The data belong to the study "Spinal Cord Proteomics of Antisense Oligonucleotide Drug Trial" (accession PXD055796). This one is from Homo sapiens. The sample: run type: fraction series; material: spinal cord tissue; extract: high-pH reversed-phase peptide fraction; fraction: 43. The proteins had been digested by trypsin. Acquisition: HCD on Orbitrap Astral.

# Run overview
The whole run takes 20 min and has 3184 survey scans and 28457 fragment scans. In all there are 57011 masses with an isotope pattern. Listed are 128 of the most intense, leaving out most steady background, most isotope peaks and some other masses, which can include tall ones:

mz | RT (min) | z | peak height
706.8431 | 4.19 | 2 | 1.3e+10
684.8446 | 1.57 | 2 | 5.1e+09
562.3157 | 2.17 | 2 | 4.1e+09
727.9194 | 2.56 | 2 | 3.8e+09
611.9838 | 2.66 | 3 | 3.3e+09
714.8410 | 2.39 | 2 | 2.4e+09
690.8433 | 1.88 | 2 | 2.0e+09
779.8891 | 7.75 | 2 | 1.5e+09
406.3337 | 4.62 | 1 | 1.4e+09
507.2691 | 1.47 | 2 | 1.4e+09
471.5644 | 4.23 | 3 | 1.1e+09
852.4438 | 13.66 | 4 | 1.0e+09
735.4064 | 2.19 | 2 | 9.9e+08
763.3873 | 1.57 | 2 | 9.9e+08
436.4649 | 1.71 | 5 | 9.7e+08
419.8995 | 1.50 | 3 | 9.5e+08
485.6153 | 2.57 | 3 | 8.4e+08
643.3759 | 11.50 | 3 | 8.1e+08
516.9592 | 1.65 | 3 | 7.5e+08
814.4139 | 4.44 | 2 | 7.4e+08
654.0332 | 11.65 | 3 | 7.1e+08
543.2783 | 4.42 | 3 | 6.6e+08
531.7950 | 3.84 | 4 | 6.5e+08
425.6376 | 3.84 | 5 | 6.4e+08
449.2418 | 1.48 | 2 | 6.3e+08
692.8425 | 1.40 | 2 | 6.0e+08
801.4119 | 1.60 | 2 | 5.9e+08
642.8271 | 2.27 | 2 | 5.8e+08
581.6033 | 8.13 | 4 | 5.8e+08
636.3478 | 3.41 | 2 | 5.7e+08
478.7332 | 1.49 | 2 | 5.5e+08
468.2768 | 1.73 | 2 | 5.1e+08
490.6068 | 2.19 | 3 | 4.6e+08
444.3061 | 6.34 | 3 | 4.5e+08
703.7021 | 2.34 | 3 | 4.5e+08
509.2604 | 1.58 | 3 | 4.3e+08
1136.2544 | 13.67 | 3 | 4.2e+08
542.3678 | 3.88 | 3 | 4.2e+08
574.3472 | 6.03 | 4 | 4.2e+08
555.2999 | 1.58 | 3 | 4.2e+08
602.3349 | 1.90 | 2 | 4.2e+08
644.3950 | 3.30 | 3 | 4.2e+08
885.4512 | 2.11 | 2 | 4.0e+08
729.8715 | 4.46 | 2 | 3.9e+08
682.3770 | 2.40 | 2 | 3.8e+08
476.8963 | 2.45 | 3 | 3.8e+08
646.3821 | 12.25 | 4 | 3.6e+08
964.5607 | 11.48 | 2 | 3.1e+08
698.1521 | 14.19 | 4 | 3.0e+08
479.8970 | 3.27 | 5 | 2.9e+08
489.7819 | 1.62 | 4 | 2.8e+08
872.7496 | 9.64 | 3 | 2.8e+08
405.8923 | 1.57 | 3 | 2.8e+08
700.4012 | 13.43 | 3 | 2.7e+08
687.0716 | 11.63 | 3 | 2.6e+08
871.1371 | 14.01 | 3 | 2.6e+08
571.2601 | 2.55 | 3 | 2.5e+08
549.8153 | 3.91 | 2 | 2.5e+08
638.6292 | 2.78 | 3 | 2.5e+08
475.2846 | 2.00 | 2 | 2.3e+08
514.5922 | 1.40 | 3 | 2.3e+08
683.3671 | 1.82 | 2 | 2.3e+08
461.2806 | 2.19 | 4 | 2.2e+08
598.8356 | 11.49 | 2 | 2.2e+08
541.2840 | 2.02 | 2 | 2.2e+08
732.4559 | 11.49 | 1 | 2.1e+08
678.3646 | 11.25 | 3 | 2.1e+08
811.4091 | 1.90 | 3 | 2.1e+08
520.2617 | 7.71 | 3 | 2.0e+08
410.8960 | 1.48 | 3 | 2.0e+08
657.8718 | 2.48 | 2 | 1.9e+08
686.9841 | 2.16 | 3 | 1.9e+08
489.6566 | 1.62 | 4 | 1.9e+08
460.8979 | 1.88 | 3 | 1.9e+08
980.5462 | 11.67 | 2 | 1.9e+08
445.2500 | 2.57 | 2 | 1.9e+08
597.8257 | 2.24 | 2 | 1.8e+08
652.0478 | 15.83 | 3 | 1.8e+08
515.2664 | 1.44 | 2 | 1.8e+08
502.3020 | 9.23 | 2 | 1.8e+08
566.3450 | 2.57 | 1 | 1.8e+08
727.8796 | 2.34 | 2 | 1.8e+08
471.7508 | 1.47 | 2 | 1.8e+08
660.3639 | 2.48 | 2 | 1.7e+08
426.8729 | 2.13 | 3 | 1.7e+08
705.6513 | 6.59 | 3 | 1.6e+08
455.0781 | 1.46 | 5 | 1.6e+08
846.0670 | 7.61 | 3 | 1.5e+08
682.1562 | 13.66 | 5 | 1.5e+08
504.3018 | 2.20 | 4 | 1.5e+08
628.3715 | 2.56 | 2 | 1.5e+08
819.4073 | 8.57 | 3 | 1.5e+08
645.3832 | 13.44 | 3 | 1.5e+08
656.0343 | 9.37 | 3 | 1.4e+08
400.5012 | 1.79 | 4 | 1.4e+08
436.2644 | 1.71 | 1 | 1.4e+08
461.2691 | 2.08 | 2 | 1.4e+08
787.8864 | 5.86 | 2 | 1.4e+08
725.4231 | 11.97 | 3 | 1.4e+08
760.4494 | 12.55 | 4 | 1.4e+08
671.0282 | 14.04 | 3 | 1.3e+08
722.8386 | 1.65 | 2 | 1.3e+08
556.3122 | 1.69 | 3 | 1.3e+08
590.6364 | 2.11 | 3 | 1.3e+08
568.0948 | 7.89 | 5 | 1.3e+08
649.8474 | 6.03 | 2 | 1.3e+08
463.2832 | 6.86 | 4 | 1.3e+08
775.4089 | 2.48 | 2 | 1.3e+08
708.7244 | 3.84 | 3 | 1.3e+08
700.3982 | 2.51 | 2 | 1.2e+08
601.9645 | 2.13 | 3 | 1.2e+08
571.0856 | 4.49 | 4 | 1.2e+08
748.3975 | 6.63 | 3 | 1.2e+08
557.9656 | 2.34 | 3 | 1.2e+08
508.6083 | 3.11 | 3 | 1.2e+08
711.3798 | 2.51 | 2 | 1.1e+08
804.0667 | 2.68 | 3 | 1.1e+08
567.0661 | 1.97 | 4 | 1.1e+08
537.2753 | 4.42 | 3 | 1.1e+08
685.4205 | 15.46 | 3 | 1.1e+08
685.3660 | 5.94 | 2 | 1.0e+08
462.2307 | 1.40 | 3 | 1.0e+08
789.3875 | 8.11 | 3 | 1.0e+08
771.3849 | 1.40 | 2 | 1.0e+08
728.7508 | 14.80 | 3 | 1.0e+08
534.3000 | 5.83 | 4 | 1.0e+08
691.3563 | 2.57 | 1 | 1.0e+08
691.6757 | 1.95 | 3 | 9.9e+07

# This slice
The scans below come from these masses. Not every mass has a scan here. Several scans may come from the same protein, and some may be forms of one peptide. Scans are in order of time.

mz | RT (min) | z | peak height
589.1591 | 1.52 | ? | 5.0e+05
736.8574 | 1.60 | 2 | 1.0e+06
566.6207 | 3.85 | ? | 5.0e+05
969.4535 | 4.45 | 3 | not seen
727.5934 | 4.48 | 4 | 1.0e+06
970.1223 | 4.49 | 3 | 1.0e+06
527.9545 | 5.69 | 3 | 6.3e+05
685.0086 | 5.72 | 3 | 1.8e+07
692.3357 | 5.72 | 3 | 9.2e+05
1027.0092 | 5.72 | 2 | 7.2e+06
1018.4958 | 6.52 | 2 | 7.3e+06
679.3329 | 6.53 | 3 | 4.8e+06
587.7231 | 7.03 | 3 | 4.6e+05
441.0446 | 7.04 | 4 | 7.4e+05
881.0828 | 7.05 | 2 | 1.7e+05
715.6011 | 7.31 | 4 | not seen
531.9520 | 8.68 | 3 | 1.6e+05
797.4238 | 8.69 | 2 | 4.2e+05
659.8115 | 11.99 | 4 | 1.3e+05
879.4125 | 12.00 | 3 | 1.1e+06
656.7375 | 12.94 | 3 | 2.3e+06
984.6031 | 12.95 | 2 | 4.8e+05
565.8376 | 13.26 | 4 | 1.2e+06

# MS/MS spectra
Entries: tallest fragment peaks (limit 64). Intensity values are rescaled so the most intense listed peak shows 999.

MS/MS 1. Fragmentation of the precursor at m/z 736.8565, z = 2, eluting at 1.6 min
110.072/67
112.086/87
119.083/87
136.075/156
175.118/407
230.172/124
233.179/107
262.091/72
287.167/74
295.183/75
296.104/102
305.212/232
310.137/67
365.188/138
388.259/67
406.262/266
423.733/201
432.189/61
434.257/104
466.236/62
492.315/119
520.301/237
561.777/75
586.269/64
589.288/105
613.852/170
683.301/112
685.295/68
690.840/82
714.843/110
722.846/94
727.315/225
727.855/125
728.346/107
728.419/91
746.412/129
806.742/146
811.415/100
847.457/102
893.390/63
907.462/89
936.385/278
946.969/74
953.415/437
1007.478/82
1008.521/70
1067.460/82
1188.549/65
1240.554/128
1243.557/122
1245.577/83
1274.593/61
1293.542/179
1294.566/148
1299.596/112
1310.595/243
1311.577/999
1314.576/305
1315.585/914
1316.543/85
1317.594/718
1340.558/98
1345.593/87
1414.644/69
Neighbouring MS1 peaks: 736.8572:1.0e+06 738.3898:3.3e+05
Top candidate: (+304.21)-TNPETC(+57.02)YQR
Estimated probability: 0.99
Source protein: Thymidine kinase 2, mitochondrial (TK2, O00142)
Annotation:
112.086: imm. R-NH3
136.075: imm. Y
175.118: y1+
305.212: cleaved tag
406.262: b1+
466.236: y3+
492.315: a2+
520.301: b2+
727.315: y5+
727.855: parent-H2O++
728.346: parent-NH3++
746.412: b4+
847.457: b5+
936.385: y7-NH3+
953.415: y7+
1007.478: b6+
1067.460: y8+

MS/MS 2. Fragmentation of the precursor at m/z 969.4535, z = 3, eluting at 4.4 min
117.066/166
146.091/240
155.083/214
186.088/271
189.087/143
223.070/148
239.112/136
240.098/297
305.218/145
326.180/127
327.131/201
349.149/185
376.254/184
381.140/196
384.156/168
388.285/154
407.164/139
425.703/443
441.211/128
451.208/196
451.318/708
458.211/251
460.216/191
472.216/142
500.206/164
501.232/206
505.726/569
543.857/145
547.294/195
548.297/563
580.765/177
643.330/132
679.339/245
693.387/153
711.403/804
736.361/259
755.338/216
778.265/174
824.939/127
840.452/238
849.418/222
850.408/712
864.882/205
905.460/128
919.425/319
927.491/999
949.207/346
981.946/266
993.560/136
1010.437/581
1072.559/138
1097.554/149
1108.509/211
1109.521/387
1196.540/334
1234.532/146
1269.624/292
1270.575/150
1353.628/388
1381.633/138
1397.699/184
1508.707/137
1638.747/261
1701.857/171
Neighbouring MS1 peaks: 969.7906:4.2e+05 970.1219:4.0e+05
Top candidate: (+304.21)-AGDMGNC(+57.02)VSGQQQEGGVSEEMK(+304.21)
Estimated probability: 0.99
Source protein: Raftlin (RFTN1, Q14699)
Annotation:
186.088: GQ internal
305.218: cleaved tag
376.254: b1+
451.318: y1+
548.297: b3+
679.339: b4+
693.387: y3-H2O+
711.403: y3+
736.361: b5+
840.452: y4+
850.408: b6+
927.491: y5+
1010.437: b7+
1109.521: b8+
1196.540: b9+
1269.624: y9+
1353.628: a11+
1381.633: b11+
1397.699: y10+
1508.707: y11-NH3+

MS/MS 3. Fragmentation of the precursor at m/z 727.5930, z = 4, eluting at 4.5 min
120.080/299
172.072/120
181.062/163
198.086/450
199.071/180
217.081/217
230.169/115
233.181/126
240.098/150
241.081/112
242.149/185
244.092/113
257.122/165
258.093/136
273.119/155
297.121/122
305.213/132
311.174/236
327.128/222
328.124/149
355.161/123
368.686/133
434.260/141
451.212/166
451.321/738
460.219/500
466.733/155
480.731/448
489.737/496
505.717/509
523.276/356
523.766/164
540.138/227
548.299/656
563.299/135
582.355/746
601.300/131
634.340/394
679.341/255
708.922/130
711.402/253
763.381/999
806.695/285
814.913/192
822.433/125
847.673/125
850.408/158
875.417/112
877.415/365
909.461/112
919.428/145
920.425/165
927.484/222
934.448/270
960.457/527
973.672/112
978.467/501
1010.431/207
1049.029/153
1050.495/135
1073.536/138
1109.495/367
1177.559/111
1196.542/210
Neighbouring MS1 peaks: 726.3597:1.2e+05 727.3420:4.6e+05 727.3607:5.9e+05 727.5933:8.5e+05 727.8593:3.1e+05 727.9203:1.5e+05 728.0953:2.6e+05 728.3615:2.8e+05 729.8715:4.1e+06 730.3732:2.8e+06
Top candidate: (+304.21)-AGDMGNC(+57.02)VSGQQQEGGVSEEMK(+304.21) with an M+1 precursor
Estimated probability: 0.99
Source protein: Raftlin (RFTN1, Q14699)
Annotation:
244.092: EGG internal
273.119: SGQ internal
305.213: cleaved tag
451.321: y1+
548.299: b3+
582.355: y2+
679.341: b4+
711.402: y3+
763.381: y11++
822.433: y4-H2O+
850.408: b6+
909.461: y5-H2O+
927.484: y5+
1010.431: b7+
1109.495: b8+
1196.542: b9+

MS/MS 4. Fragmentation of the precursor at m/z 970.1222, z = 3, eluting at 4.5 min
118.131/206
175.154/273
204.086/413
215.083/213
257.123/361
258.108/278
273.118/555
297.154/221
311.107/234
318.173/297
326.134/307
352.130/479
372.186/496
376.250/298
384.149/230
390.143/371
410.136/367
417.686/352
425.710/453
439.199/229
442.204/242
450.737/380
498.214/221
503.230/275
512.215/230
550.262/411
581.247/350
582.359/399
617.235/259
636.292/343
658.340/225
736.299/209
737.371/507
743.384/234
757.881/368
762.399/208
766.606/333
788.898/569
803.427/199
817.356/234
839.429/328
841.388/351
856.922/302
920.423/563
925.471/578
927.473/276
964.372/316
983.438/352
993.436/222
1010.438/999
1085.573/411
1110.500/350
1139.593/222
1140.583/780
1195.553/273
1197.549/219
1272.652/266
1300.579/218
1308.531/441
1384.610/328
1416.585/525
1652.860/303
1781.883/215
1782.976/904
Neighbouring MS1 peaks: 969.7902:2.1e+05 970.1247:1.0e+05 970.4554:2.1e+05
Top candidate: (+304.21)-AGDMGNC(+57.02)VSGQQQEGGVSEEMK(+304.21) with an M+2 precursor
Estimated probability: 0.60
Source protein: Raftlin (RFTN1, Q14699), if the peptide is right
Annotation:
376.250: b1+
582.359: y2+
927.473: y5+
1010.438: b7+
1140.583: y8+

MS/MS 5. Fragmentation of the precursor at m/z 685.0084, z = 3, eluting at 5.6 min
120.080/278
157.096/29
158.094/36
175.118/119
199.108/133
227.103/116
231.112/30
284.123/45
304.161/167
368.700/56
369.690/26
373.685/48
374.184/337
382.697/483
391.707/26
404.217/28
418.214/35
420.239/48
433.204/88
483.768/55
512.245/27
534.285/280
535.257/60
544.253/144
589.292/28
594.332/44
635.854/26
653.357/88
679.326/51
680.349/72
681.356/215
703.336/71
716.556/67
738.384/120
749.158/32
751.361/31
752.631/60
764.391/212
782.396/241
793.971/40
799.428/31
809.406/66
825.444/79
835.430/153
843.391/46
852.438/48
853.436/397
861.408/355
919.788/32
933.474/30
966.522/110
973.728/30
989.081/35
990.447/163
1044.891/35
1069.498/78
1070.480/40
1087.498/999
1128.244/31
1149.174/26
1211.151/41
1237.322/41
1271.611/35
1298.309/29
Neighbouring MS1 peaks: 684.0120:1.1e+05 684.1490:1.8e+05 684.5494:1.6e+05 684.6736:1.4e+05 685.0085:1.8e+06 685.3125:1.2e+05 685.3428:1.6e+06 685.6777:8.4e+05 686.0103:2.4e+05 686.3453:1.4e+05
Top candidate: (+304.21)-DNFTAIPEGTNGVEER
Estimated probability: 0.99
Source protein: Dihydropyrimidinase-related protein 3 (DPYSL3, Q14195)
Annotation:
120.080: imm. F
157.096: GV internal
158.094: y1-NH3+
175.118: y1+
199.108: PE-CO internal
227.103: PE internal
284.123: PEG internal
304.161: y2+
420.239: b1+
433.204: y3+
534.285: b2+
544.253: y10++
589.292: y5+
653.357: a3+
679.326: parent-NH3+++
681.356: b3+
703.336: y6+
751.361: y14-H2O++
764.391: b4-H2O+
782.396: b4+
825.444: a5+
835.430: b5-H2O+
843.391: y8-H2O+
853.436: b5+
861.408: y8+
966.522: b6+
990.447: y9+
1069.498: y10-H2O+
1070.480: y10-NH3+
1087.498: y10+
1271.611: y12+

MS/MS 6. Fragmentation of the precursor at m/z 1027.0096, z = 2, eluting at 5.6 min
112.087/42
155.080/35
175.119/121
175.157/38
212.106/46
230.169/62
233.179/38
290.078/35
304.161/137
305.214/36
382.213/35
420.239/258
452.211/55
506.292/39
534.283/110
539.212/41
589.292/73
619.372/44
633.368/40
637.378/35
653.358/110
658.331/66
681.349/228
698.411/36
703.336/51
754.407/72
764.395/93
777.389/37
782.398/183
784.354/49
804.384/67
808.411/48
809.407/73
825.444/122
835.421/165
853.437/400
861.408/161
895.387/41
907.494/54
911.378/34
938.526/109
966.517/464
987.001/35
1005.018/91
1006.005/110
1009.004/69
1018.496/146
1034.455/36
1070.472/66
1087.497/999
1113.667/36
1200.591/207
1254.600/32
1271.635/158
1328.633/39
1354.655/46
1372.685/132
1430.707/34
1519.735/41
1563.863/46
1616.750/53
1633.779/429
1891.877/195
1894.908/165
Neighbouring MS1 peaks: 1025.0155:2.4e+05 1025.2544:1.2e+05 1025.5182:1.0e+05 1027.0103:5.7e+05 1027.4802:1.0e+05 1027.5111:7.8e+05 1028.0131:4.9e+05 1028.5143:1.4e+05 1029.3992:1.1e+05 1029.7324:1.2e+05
The same neutral mass as scan 5, at another charge and at about the same time. The peaks in common include that scan's b5+, b6+, y1+, y2+, y5+, y6+, y8+ and y10+.
Top candidate: (+304.21)-DNFTAIPEGTNGVEER
Estimated probability: 0.99
Source protein: Dihydropyrimidinase-related protein 3 (DPYSL3, Q14195)
Annotation:
112.087: imm. R-NH3
175.119: y1+
304.161: y2+
305.214: cleaved tag
420.239: b1+
506.292: a2+
534.283: b2+
589.292: y5+
653.358: a3+
681.349: b3+
703.336: y6+
754.407: a4+
764.395: b4-H2O+
782.398: b4+
804.384: y7+
825.444: a5+
835.421: b5-H2O+
853.437: b5+
861.408: y8+
938.526: a6+
966.517: b6+
1018.496: parent-NH3++
1070.472: y10-NH3+
1087.497: y10+
1200.591: y11+
1254.600: y12-NH3+
1354.655: y13-H2O+
1519.735: y14+
1616.750: y15-NH3+
1633.779: y15+

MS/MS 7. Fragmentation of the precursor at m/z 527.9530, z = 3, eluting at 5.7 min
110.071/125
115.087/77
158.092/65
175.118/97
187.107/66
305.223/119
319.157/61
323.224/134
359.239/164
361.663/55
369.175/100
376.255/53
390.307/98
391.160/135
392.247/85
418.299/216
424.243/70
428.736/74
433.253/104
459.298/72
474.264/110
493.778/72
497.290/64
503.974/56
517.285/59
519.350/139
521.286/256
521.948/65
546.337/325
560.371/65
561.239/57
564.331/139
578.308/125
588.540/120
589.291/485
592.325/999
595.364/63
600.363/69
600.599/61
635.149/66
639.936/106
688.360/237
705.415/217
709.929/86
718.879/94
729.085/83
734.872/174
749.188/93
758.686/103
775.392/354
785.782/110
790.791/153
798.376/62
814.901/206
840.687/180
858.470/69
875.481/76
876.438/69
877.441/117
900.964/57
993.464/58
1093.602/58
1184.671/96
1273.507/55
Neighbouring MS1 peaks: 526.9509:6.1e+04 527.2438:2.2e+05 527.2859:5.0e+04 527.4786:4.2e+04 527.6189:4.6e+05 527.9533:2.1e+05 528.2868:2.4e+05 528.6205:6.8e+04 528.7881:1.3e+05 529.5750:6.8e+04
Top candidate: (+304.21)-SEAITSVDDAIR with an M+1 precursor
Estimated probability: 0.99
Source protein: Epidermal growth factor receptor kinase substrate 8-like protein 2 (EPS8L2, Q9H6S3)
Annotation:
158.092: y1-NH3+
175.118: y1+
187.107: SV internal
359.239: y3+
392.247: b1+
474.264: y4+
521.286: b2+
521.948: parent-NH3+++
564.331: a3+
589.291: y5+
592.325: b3+
688.360: y6+
705.415: b4+
775.392: y7+
875.481: b6-H2O+
876.438: y8+
877.441: y8+ 13C

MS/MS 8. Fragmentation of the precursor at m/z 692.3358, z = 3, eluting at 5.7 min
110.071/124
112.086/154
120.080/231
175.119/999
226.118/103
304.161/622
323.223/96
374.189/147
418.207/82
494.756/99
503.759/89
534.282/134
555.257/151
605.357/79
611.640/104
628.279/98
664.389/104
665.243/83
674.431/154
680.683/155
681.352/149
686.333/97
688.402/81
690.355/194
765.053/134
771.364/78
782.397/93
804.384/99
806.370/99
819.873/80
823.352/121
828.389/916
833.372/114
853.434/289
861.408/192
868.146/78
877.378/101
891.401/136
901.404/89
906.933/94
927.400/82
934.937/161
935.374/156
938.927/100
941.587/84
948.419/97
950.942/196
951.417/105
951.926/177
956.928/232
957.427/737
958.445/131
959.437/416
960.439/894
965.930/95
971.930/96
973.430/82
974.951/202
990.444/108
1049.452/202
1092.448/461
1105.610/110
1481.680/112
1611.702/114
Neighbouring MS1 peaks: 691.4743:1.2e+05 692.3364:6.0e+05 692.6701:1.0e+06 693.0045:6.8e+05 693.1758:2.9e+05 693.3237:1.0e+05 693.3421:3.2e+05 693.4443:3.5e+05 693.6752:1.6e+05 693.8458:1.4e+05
Compared with scan 6, this peptide measures about 21.98 Da heavier. Shared peaks include scan 6's b2+, b3+, b4+, b5+, y1+, y2+, y7+ and y8+.
Top candidate: (+304.21)-DNFTAIPEGTNGVEER, carrying a sodium ion in place of a proton (+21.982 Da) at an undetermined site
Estimated probability: 0.90
Source protein: Dihydropyrimidinase-related protein 3 (DPYSL3, Q14195)
Annotation:
112.086: imm. R-NH3
120.080: imm. F
175.119: y1+
304.161: y2+
534.282: b2+
681.352: b3+
686.333: parent-H2O+++
771.364: y14++
782.397: b4+
804.384: y7+
819.873: y15-NH3++
828.389: y15++
853.434: b5+
861.408: y8+
1092.448: y10-NH3+

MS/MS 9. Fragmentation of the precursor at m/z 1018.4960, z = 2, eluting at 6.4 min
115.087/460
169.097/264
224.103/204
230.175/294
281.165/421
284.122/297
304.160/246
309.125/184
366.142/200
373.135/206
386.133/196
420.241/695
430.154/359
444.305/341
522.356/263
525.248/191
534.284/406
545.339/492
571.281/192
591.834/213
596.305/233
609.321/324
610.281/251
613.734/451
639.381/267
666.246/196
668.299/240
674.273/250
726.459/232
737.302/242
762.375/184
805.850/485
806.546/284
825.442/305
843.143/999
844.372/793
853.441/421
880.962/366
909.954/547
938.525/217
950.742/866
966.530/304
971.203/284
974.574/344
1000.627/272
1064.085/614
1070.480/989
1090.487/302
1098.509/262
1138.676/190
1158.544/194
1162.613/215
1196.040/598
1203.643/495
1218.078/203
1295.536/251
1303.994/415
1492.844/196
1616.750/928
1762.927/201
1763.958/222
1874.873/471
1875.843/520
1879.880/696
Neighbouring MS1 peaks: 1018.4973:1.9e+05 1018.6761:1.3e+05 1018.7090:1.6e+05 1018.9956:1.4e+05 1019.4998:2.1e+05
Top candidate: (+304.21)-DNFTAIPEGTN(-17.03)GVEER
Estimated probability: 0.35
Source protein: Dihydropyrimidinase-related protein 3 (DPYSL3, Q14195), if the peptide is right
Annotation:
284.122: PEG internal
304.160: y2+
420.241: b1+
534.284: b2+
571.281: y5-H2O+
668.299: y6-H2O+
825.442: a5+
844.372: y8+
853.441: b5+
938.525: a6+
966.530: b6+
1070.480: y10+
1616.750: y15+

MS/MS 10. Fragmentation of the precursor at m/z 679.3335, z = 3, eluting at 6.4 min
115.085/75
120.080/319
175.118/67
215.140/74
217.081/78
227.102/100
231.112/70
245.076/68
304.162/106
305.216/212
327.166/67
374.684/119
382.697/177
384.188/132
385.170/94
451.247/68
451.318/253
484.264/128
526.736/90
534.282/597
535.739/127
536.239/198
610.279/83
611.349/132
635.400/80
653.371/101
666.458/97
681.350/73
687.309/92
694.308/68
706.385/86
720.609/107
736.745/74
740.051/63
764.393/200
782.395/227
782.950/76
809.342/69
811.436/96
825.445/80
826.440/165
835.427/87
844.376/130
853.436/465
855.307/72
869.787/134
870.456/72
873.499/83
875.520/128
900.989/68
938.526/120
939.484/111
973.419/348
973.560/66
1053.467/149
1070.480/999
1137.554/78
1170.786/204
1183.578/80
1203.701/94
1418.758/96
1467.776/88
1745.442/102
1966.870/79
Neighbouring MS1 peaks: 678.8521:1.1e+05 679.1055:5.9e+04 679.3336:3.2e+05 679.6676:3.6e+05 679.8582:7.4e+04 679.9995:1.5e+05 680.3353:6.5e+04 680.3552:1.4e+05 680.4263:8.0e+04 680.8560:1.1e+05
Compared with scan 5, this peptide measures about 17.02 Da lighter. The peaks in common include scan 5's b2+, b3+, b4+, b5+, y1+ and y2+. Moved by the same mass, divided by the ion's charge: scan 5's y8+ to 844.376, y9+ to 973.419, y10+ to 1070.480, y10++ to 535.739.
Top candidate: (+304.21)-DNFTAIPEGTN(-17.03)GVEER
Estimated probability: 0.65
Source protein: Dihydropyrimidinase-related protein 3 (DPYSL3, Q14195), if the peptide is right
Annotation:
120.080: imm. F
175.118: y1+
227.102: PE internal
304.162: y2+
305.216: cleaved tag
385.170: y7-H2O++
526.736: y10-H2O++
534.282: b2+
535.739: y10++
681.350: b3+
764.393: b4-H2O+
782.395: b4+
825.445: a5+
835.427: b5-H2O+
844.376: y8+
853.436: b5+
973.419: y9+
1070.480: y10+

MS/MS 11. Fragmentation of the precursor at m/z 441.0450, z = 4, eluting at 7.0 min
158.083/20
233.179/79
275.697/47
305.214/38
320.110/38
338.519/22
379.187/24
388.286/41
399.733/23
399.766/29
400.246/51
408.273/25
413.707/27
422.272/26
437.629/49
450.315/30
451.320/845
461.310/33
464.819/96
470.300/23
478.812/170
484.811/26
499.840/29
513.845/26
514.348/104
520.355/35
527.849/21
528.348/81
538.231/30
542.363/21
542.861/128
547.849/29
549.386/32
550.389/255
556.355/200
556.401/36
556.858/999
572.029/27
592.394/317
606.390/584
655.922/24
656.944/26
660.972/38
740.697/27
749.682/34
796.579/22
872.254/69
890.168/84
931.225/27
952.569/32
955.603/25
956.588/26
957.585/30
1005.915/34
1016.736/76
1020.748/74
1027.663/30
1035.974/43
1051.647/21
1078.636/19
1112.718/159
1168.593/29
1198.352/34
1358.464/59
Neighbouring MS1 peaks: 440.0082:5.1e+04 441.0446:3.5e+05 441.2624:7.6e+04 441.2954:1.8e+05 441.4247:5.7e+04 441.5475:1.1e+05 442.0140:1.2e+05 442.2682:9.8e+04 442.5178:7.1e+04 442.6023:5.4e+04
Top candidate: (+304.21)-TLRPALVGVVK(+304.21)
Estimated probability: 0.95
Source protein: GrpE protein homolog 1, mitochondrial (GRPEL1, Q9HAV7)
Annotation:
275.697: y2++
305.214: cleaved tag
422.272: b5++
451.320: y1+
470.300: b6-NH3++
478.812: b6++
528.348: b7++
547.849: b8-H2O++
550.389: y2+
556.858: b8++
606.390: b9++
655.922: b10++
1112.718: b8+

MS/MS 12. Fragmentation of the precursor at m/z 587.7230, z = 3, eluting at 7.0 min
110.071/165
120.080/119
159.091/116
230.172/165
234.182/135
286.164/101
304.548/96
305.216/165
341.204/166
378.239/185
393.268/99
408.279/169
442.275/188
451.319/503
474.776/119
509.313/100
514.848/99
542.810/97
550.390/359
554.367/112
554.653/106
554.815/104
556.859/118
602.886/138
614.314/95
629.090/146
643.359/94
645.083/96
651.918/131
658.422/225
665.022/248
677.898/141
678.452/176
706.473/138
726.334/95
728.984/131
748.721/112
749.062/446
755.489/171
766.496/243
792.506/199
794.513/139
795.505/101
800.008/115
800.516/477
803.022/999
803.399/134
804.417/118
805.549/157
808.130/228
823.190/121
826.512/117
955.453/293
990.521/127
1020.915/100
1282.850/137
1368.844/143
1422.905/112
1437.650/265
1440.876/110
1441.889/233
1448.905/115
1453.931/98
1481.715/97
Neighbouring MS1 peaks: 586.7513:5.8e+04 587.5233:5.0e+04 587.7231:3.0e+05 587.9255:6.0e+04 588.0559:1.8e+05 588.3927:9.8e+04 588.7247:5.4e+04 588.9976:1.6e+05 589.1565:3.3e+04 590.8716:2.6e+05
Same neutral mass as scan 11, at another charge and at about the same time. Recurring here: that scan's b8++, y1+ and y2+.
Top candidate: (+304.21)-TLRPALVGVVK(+304.21)
Estimated probability: 0.99
Source protein: GrpE protein homolog 1, mitochondrial (GRPEL1, Q9HAV7)
Annotation:
305.216: cleaved tag
378.239: b4-NH3++
451.319: y1+
550.390: y2+
556.859: b8++
658.422: b3-NH3+
678.452: y10++
706.473: y4+
805.549: y5+
826.512: b5-NH3+

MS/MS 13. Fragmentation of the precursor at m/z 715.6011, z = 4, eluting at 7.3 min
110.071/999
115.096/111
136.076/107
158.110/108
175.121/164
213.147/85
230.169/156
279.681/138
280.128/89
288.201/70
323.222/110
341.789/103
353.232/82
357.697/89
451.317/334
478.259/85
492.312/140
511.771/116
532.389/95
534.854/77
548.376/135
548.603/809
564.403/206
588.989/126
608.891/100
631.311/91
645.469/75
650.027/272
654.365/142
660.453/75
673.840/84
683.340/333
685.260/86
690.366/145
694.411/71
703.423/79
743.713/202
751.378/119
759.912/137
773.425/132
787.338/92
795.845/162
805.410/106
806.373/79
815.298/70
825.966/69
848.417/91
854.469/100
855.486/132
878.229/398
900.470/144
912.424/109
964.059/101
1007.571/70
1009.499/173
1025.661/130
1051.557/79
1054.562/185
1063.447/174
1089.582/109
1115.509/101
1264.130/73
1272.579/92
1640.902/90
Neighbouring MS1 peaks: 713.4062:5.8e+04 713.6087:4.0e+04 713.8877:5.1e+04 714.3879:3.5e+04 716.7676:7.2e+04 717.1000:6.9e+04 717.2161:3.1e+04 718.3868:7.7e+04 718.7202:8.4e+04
Top candidate: none found

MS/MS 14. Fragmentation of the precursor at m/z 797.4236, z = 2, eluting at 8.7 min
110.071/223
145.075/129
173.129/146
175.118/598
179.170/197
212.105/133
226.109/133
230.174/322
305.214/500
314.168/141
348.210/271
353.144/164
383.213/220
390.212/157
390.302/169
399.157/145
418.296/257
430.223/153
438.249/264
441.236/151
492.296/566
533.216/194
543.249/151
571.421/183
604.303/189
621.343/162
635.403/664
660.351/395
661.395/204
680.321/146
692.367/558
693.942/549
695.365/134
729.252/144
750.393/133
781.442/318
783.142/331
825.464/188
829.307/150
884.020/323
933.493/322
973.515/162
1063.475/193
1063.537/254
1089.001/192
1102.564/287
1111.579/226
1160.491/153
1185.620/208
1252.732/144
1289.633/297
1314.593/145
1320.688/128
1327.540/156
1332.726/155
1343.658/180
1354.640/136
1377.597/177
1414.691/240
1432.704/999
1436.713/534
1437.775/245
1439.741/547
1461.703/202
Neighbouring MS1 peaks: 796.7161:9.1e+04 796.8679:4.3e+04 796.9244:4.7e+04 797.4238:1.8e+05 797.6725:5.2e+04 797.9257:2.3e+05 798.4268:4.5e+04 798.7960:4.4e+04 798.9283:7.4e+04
Top candidate: (+304.21)-PEELEAEAVFR
Estimated probability: 0.99
Source protein: Dihydropyrimidinase-related protein 3 (DPYSL3, Q14195) (or a close relative)
Annotation:
175.118: y1+
305.214: cleaved tag
492.296: y4+
604.303: y5-NH3+
621.343: y5+
660.351: b3+
692.367: y6+
973.515: b6+
1063.537: y9+
1102.564: b7+

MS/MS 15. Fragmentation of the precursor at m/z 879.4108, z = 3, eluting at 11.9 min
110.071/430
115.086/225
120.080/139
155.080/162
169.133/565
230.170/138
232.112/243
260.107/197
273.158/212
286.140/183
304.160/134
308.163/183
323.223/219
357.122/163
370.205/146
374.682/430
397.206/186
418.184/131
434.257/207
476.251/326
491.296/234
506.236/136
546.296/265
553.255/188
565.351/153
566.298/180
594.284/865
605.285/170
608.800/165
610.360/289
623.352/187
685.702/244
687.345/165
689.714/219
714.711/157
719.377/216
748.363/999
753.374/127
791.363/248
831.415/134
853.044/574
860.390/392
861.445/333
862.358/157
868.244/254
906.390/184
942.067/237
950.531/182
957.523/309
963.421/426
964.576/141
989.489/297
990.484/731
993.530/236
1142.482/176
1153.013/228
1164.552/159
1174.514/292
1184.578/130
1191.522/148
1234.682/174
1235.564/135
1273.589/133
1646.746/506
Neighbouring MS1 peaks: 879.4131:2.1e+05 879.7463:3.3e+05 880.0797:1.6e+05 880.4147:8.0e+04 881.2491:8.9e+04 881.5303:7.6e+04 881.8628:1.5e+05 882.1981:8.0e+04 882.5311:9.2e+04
Top candidate: (+304.21)-EC(+57.02)PGIEPVC(+57.02)VDLGDWEATER
Estimated probability: 0.99
Source protein: L-xylulose reductase (DCXR, Q7Z4W1)
Annotation:
286.140: DLG internal
304.160: y2+
397.206: PGIE internal
434.257: b1+
566.298: a2+
594.284: b2+
605.285: y5+
748.363: b4+
791.363: y6+
861.445: b5+
906.390: y7+
963.421: y8+
990.484: b6+
1191.522: y10+
1646.746: y14+

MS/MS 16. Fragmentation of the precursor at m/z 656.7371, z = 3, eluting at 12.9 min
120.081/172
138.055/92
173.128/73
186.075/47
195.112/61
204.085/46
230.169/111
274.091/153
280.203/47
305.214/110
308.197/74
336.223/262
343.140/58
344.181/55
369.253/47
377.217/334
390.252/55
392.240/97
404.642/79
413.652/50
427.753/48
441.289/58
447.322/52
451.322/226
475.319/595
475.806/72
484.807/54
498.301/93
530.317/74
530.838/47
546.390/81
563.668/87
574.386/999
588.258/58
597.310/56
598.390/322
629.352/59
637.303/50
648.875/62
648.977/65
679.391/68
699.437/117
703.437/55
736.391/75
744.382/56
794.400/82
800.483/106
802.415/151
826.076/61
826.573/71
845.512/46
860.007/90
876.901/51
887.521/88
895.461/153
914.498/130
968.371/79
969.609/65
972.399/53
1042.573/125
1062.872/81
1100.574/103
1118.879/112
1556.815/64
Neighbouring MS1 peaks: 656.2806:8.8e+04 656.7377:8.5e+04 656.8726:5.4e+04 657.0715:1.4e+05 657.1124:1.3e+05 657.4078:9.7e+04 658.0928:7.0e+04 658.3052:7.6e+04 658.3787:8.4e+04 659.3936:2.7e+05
Top candidate: (+304.21)-AVVPPISLSTTFK(+304.21)
Estimated probability: 0.99
Source protein: Cystathionine gamma-lyase (CTH, P32929)
Annotation:
120.081: imm. F
305.214: cleaved tag
308.197: PPI internal
392.240: y4-NH3++
447.322: a2+
451.322: y1+
475.319: b2+
546.390: a3+
574.386: b3+
598.390: y2+
699.437: y3+
800.483: y4+
887.521: y5+

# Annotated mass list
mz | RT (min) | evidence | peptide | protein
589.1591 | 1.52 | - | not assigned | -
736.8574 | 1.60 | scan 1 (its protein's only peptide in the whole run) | (+304.21)-TNPETC(+57.02)YQR | TK2 (rests on one peptide)
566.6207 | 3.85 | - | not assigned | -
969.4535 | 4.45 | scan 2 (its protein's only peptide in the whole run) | (+304.21)-AGDMGNC(+57.02)VSGQQQEGGVSEEMK(+304.21) | RFTN1 (rests on one peptide)
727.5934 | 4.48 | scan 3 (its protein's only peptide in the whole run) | (+304.21)-AGDMGNC(+57.02)VSGQQQEGGVSEEMK(+304.21) with an M+1 precursor | RFTN1 (rests on one peptide)
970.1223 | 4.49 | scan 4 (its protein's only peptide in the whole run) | (+304.21)-AGDMGNC(+57.02)VSGQQQEGGVSEEMK(+304.21) with an M+2 precursor (uncertain) | RFTN1, if the peptide is right (rests on one peptide)
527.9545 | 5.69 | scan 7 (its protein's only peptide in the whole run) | (+304.21)-SEAITSVDDAIR with an M+1 precursor | EPS8L2 (rests on one peptide)
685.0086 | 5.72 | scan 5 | (+304.21)-DNFTAIPEGTNGVEER | DPYSL3
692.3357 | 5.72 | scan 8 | (+304.21)-DNFTAIPEGTNGVEER with a sodium ion in place of a proton (+21.982 Da); the site is not settled | DPYSL3
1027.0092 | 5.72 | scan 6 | (+304.21)-DNFTAIPEGTNGVEER | DPYSL3
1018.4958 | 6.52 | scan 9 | (+304.21)-DNFTAIPEGTN(-17.03)GVEER (only a guess) | DPYSL3, if the peptide is right
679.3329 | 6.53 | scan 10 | (+304.21)-DNFTAIPEGTN(-17.03)GVEER (uncertain) | DPYSL3, if the peptide is right
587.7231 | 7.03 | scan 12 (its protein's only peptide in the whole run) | (+304.21)-TLRPALVGVVK(+304.21) | GRPEL1 (rests on one peptide)
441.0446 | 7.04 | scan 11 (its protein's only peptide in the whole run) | (+304.21)-TLRPALVGVVK(+304.21) | GRPEL1 (rests on one peptide)
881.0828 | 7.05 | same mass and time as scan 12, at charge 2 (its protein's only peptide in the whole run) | (+304.21)-TLRPALVGVVK(+304.21) | GRPEL1 (rests on one peptide)
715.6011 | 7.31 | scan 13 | not assigned | -
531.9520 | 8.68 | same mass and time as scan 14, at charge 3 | (+304.21)-PEELEAEAVFR | DPYSL3 (or a close relative)
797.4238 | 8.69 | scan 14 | (+304.21)-PEELEAEAVFR | DPYSL3 (or a close relative)
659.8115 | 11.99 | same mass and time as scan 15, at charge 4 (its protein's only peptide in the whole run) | (+304.21)-EC(+57.02)PGIEPVC(+57.02)VDLGDWEATER | DCXR (rests on one peptide)
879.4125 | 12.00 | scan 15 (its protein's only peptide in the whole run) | (+304.21)-EC(+57.02)PGIEPVC(+57.02)VDLGDWEATER | DCXR (rests on one peptide)
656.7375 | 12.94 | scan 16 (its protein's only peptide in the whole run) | (+304.21)-AVVPPISLSTTFK(+304.21) | CTH (rests on one peptide)
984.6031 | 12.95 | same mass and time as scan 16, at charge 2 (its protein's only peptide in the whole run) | (+304.21)-AVVPPISLSTTFK(+304.21) | CTH (rests on one peptide)
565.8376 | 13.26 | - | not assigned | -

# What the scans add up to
- Scans 5, 6, 8 and 14: 2 peptides of Dihydropyrimidinase-related protein 3 (DPYSL3, Q14195). These scans cover residues 228-238 and 346-361 of its 570 residues. 1 of the peptides could also come from a close relative. Scans 9 and 10 may belong here too.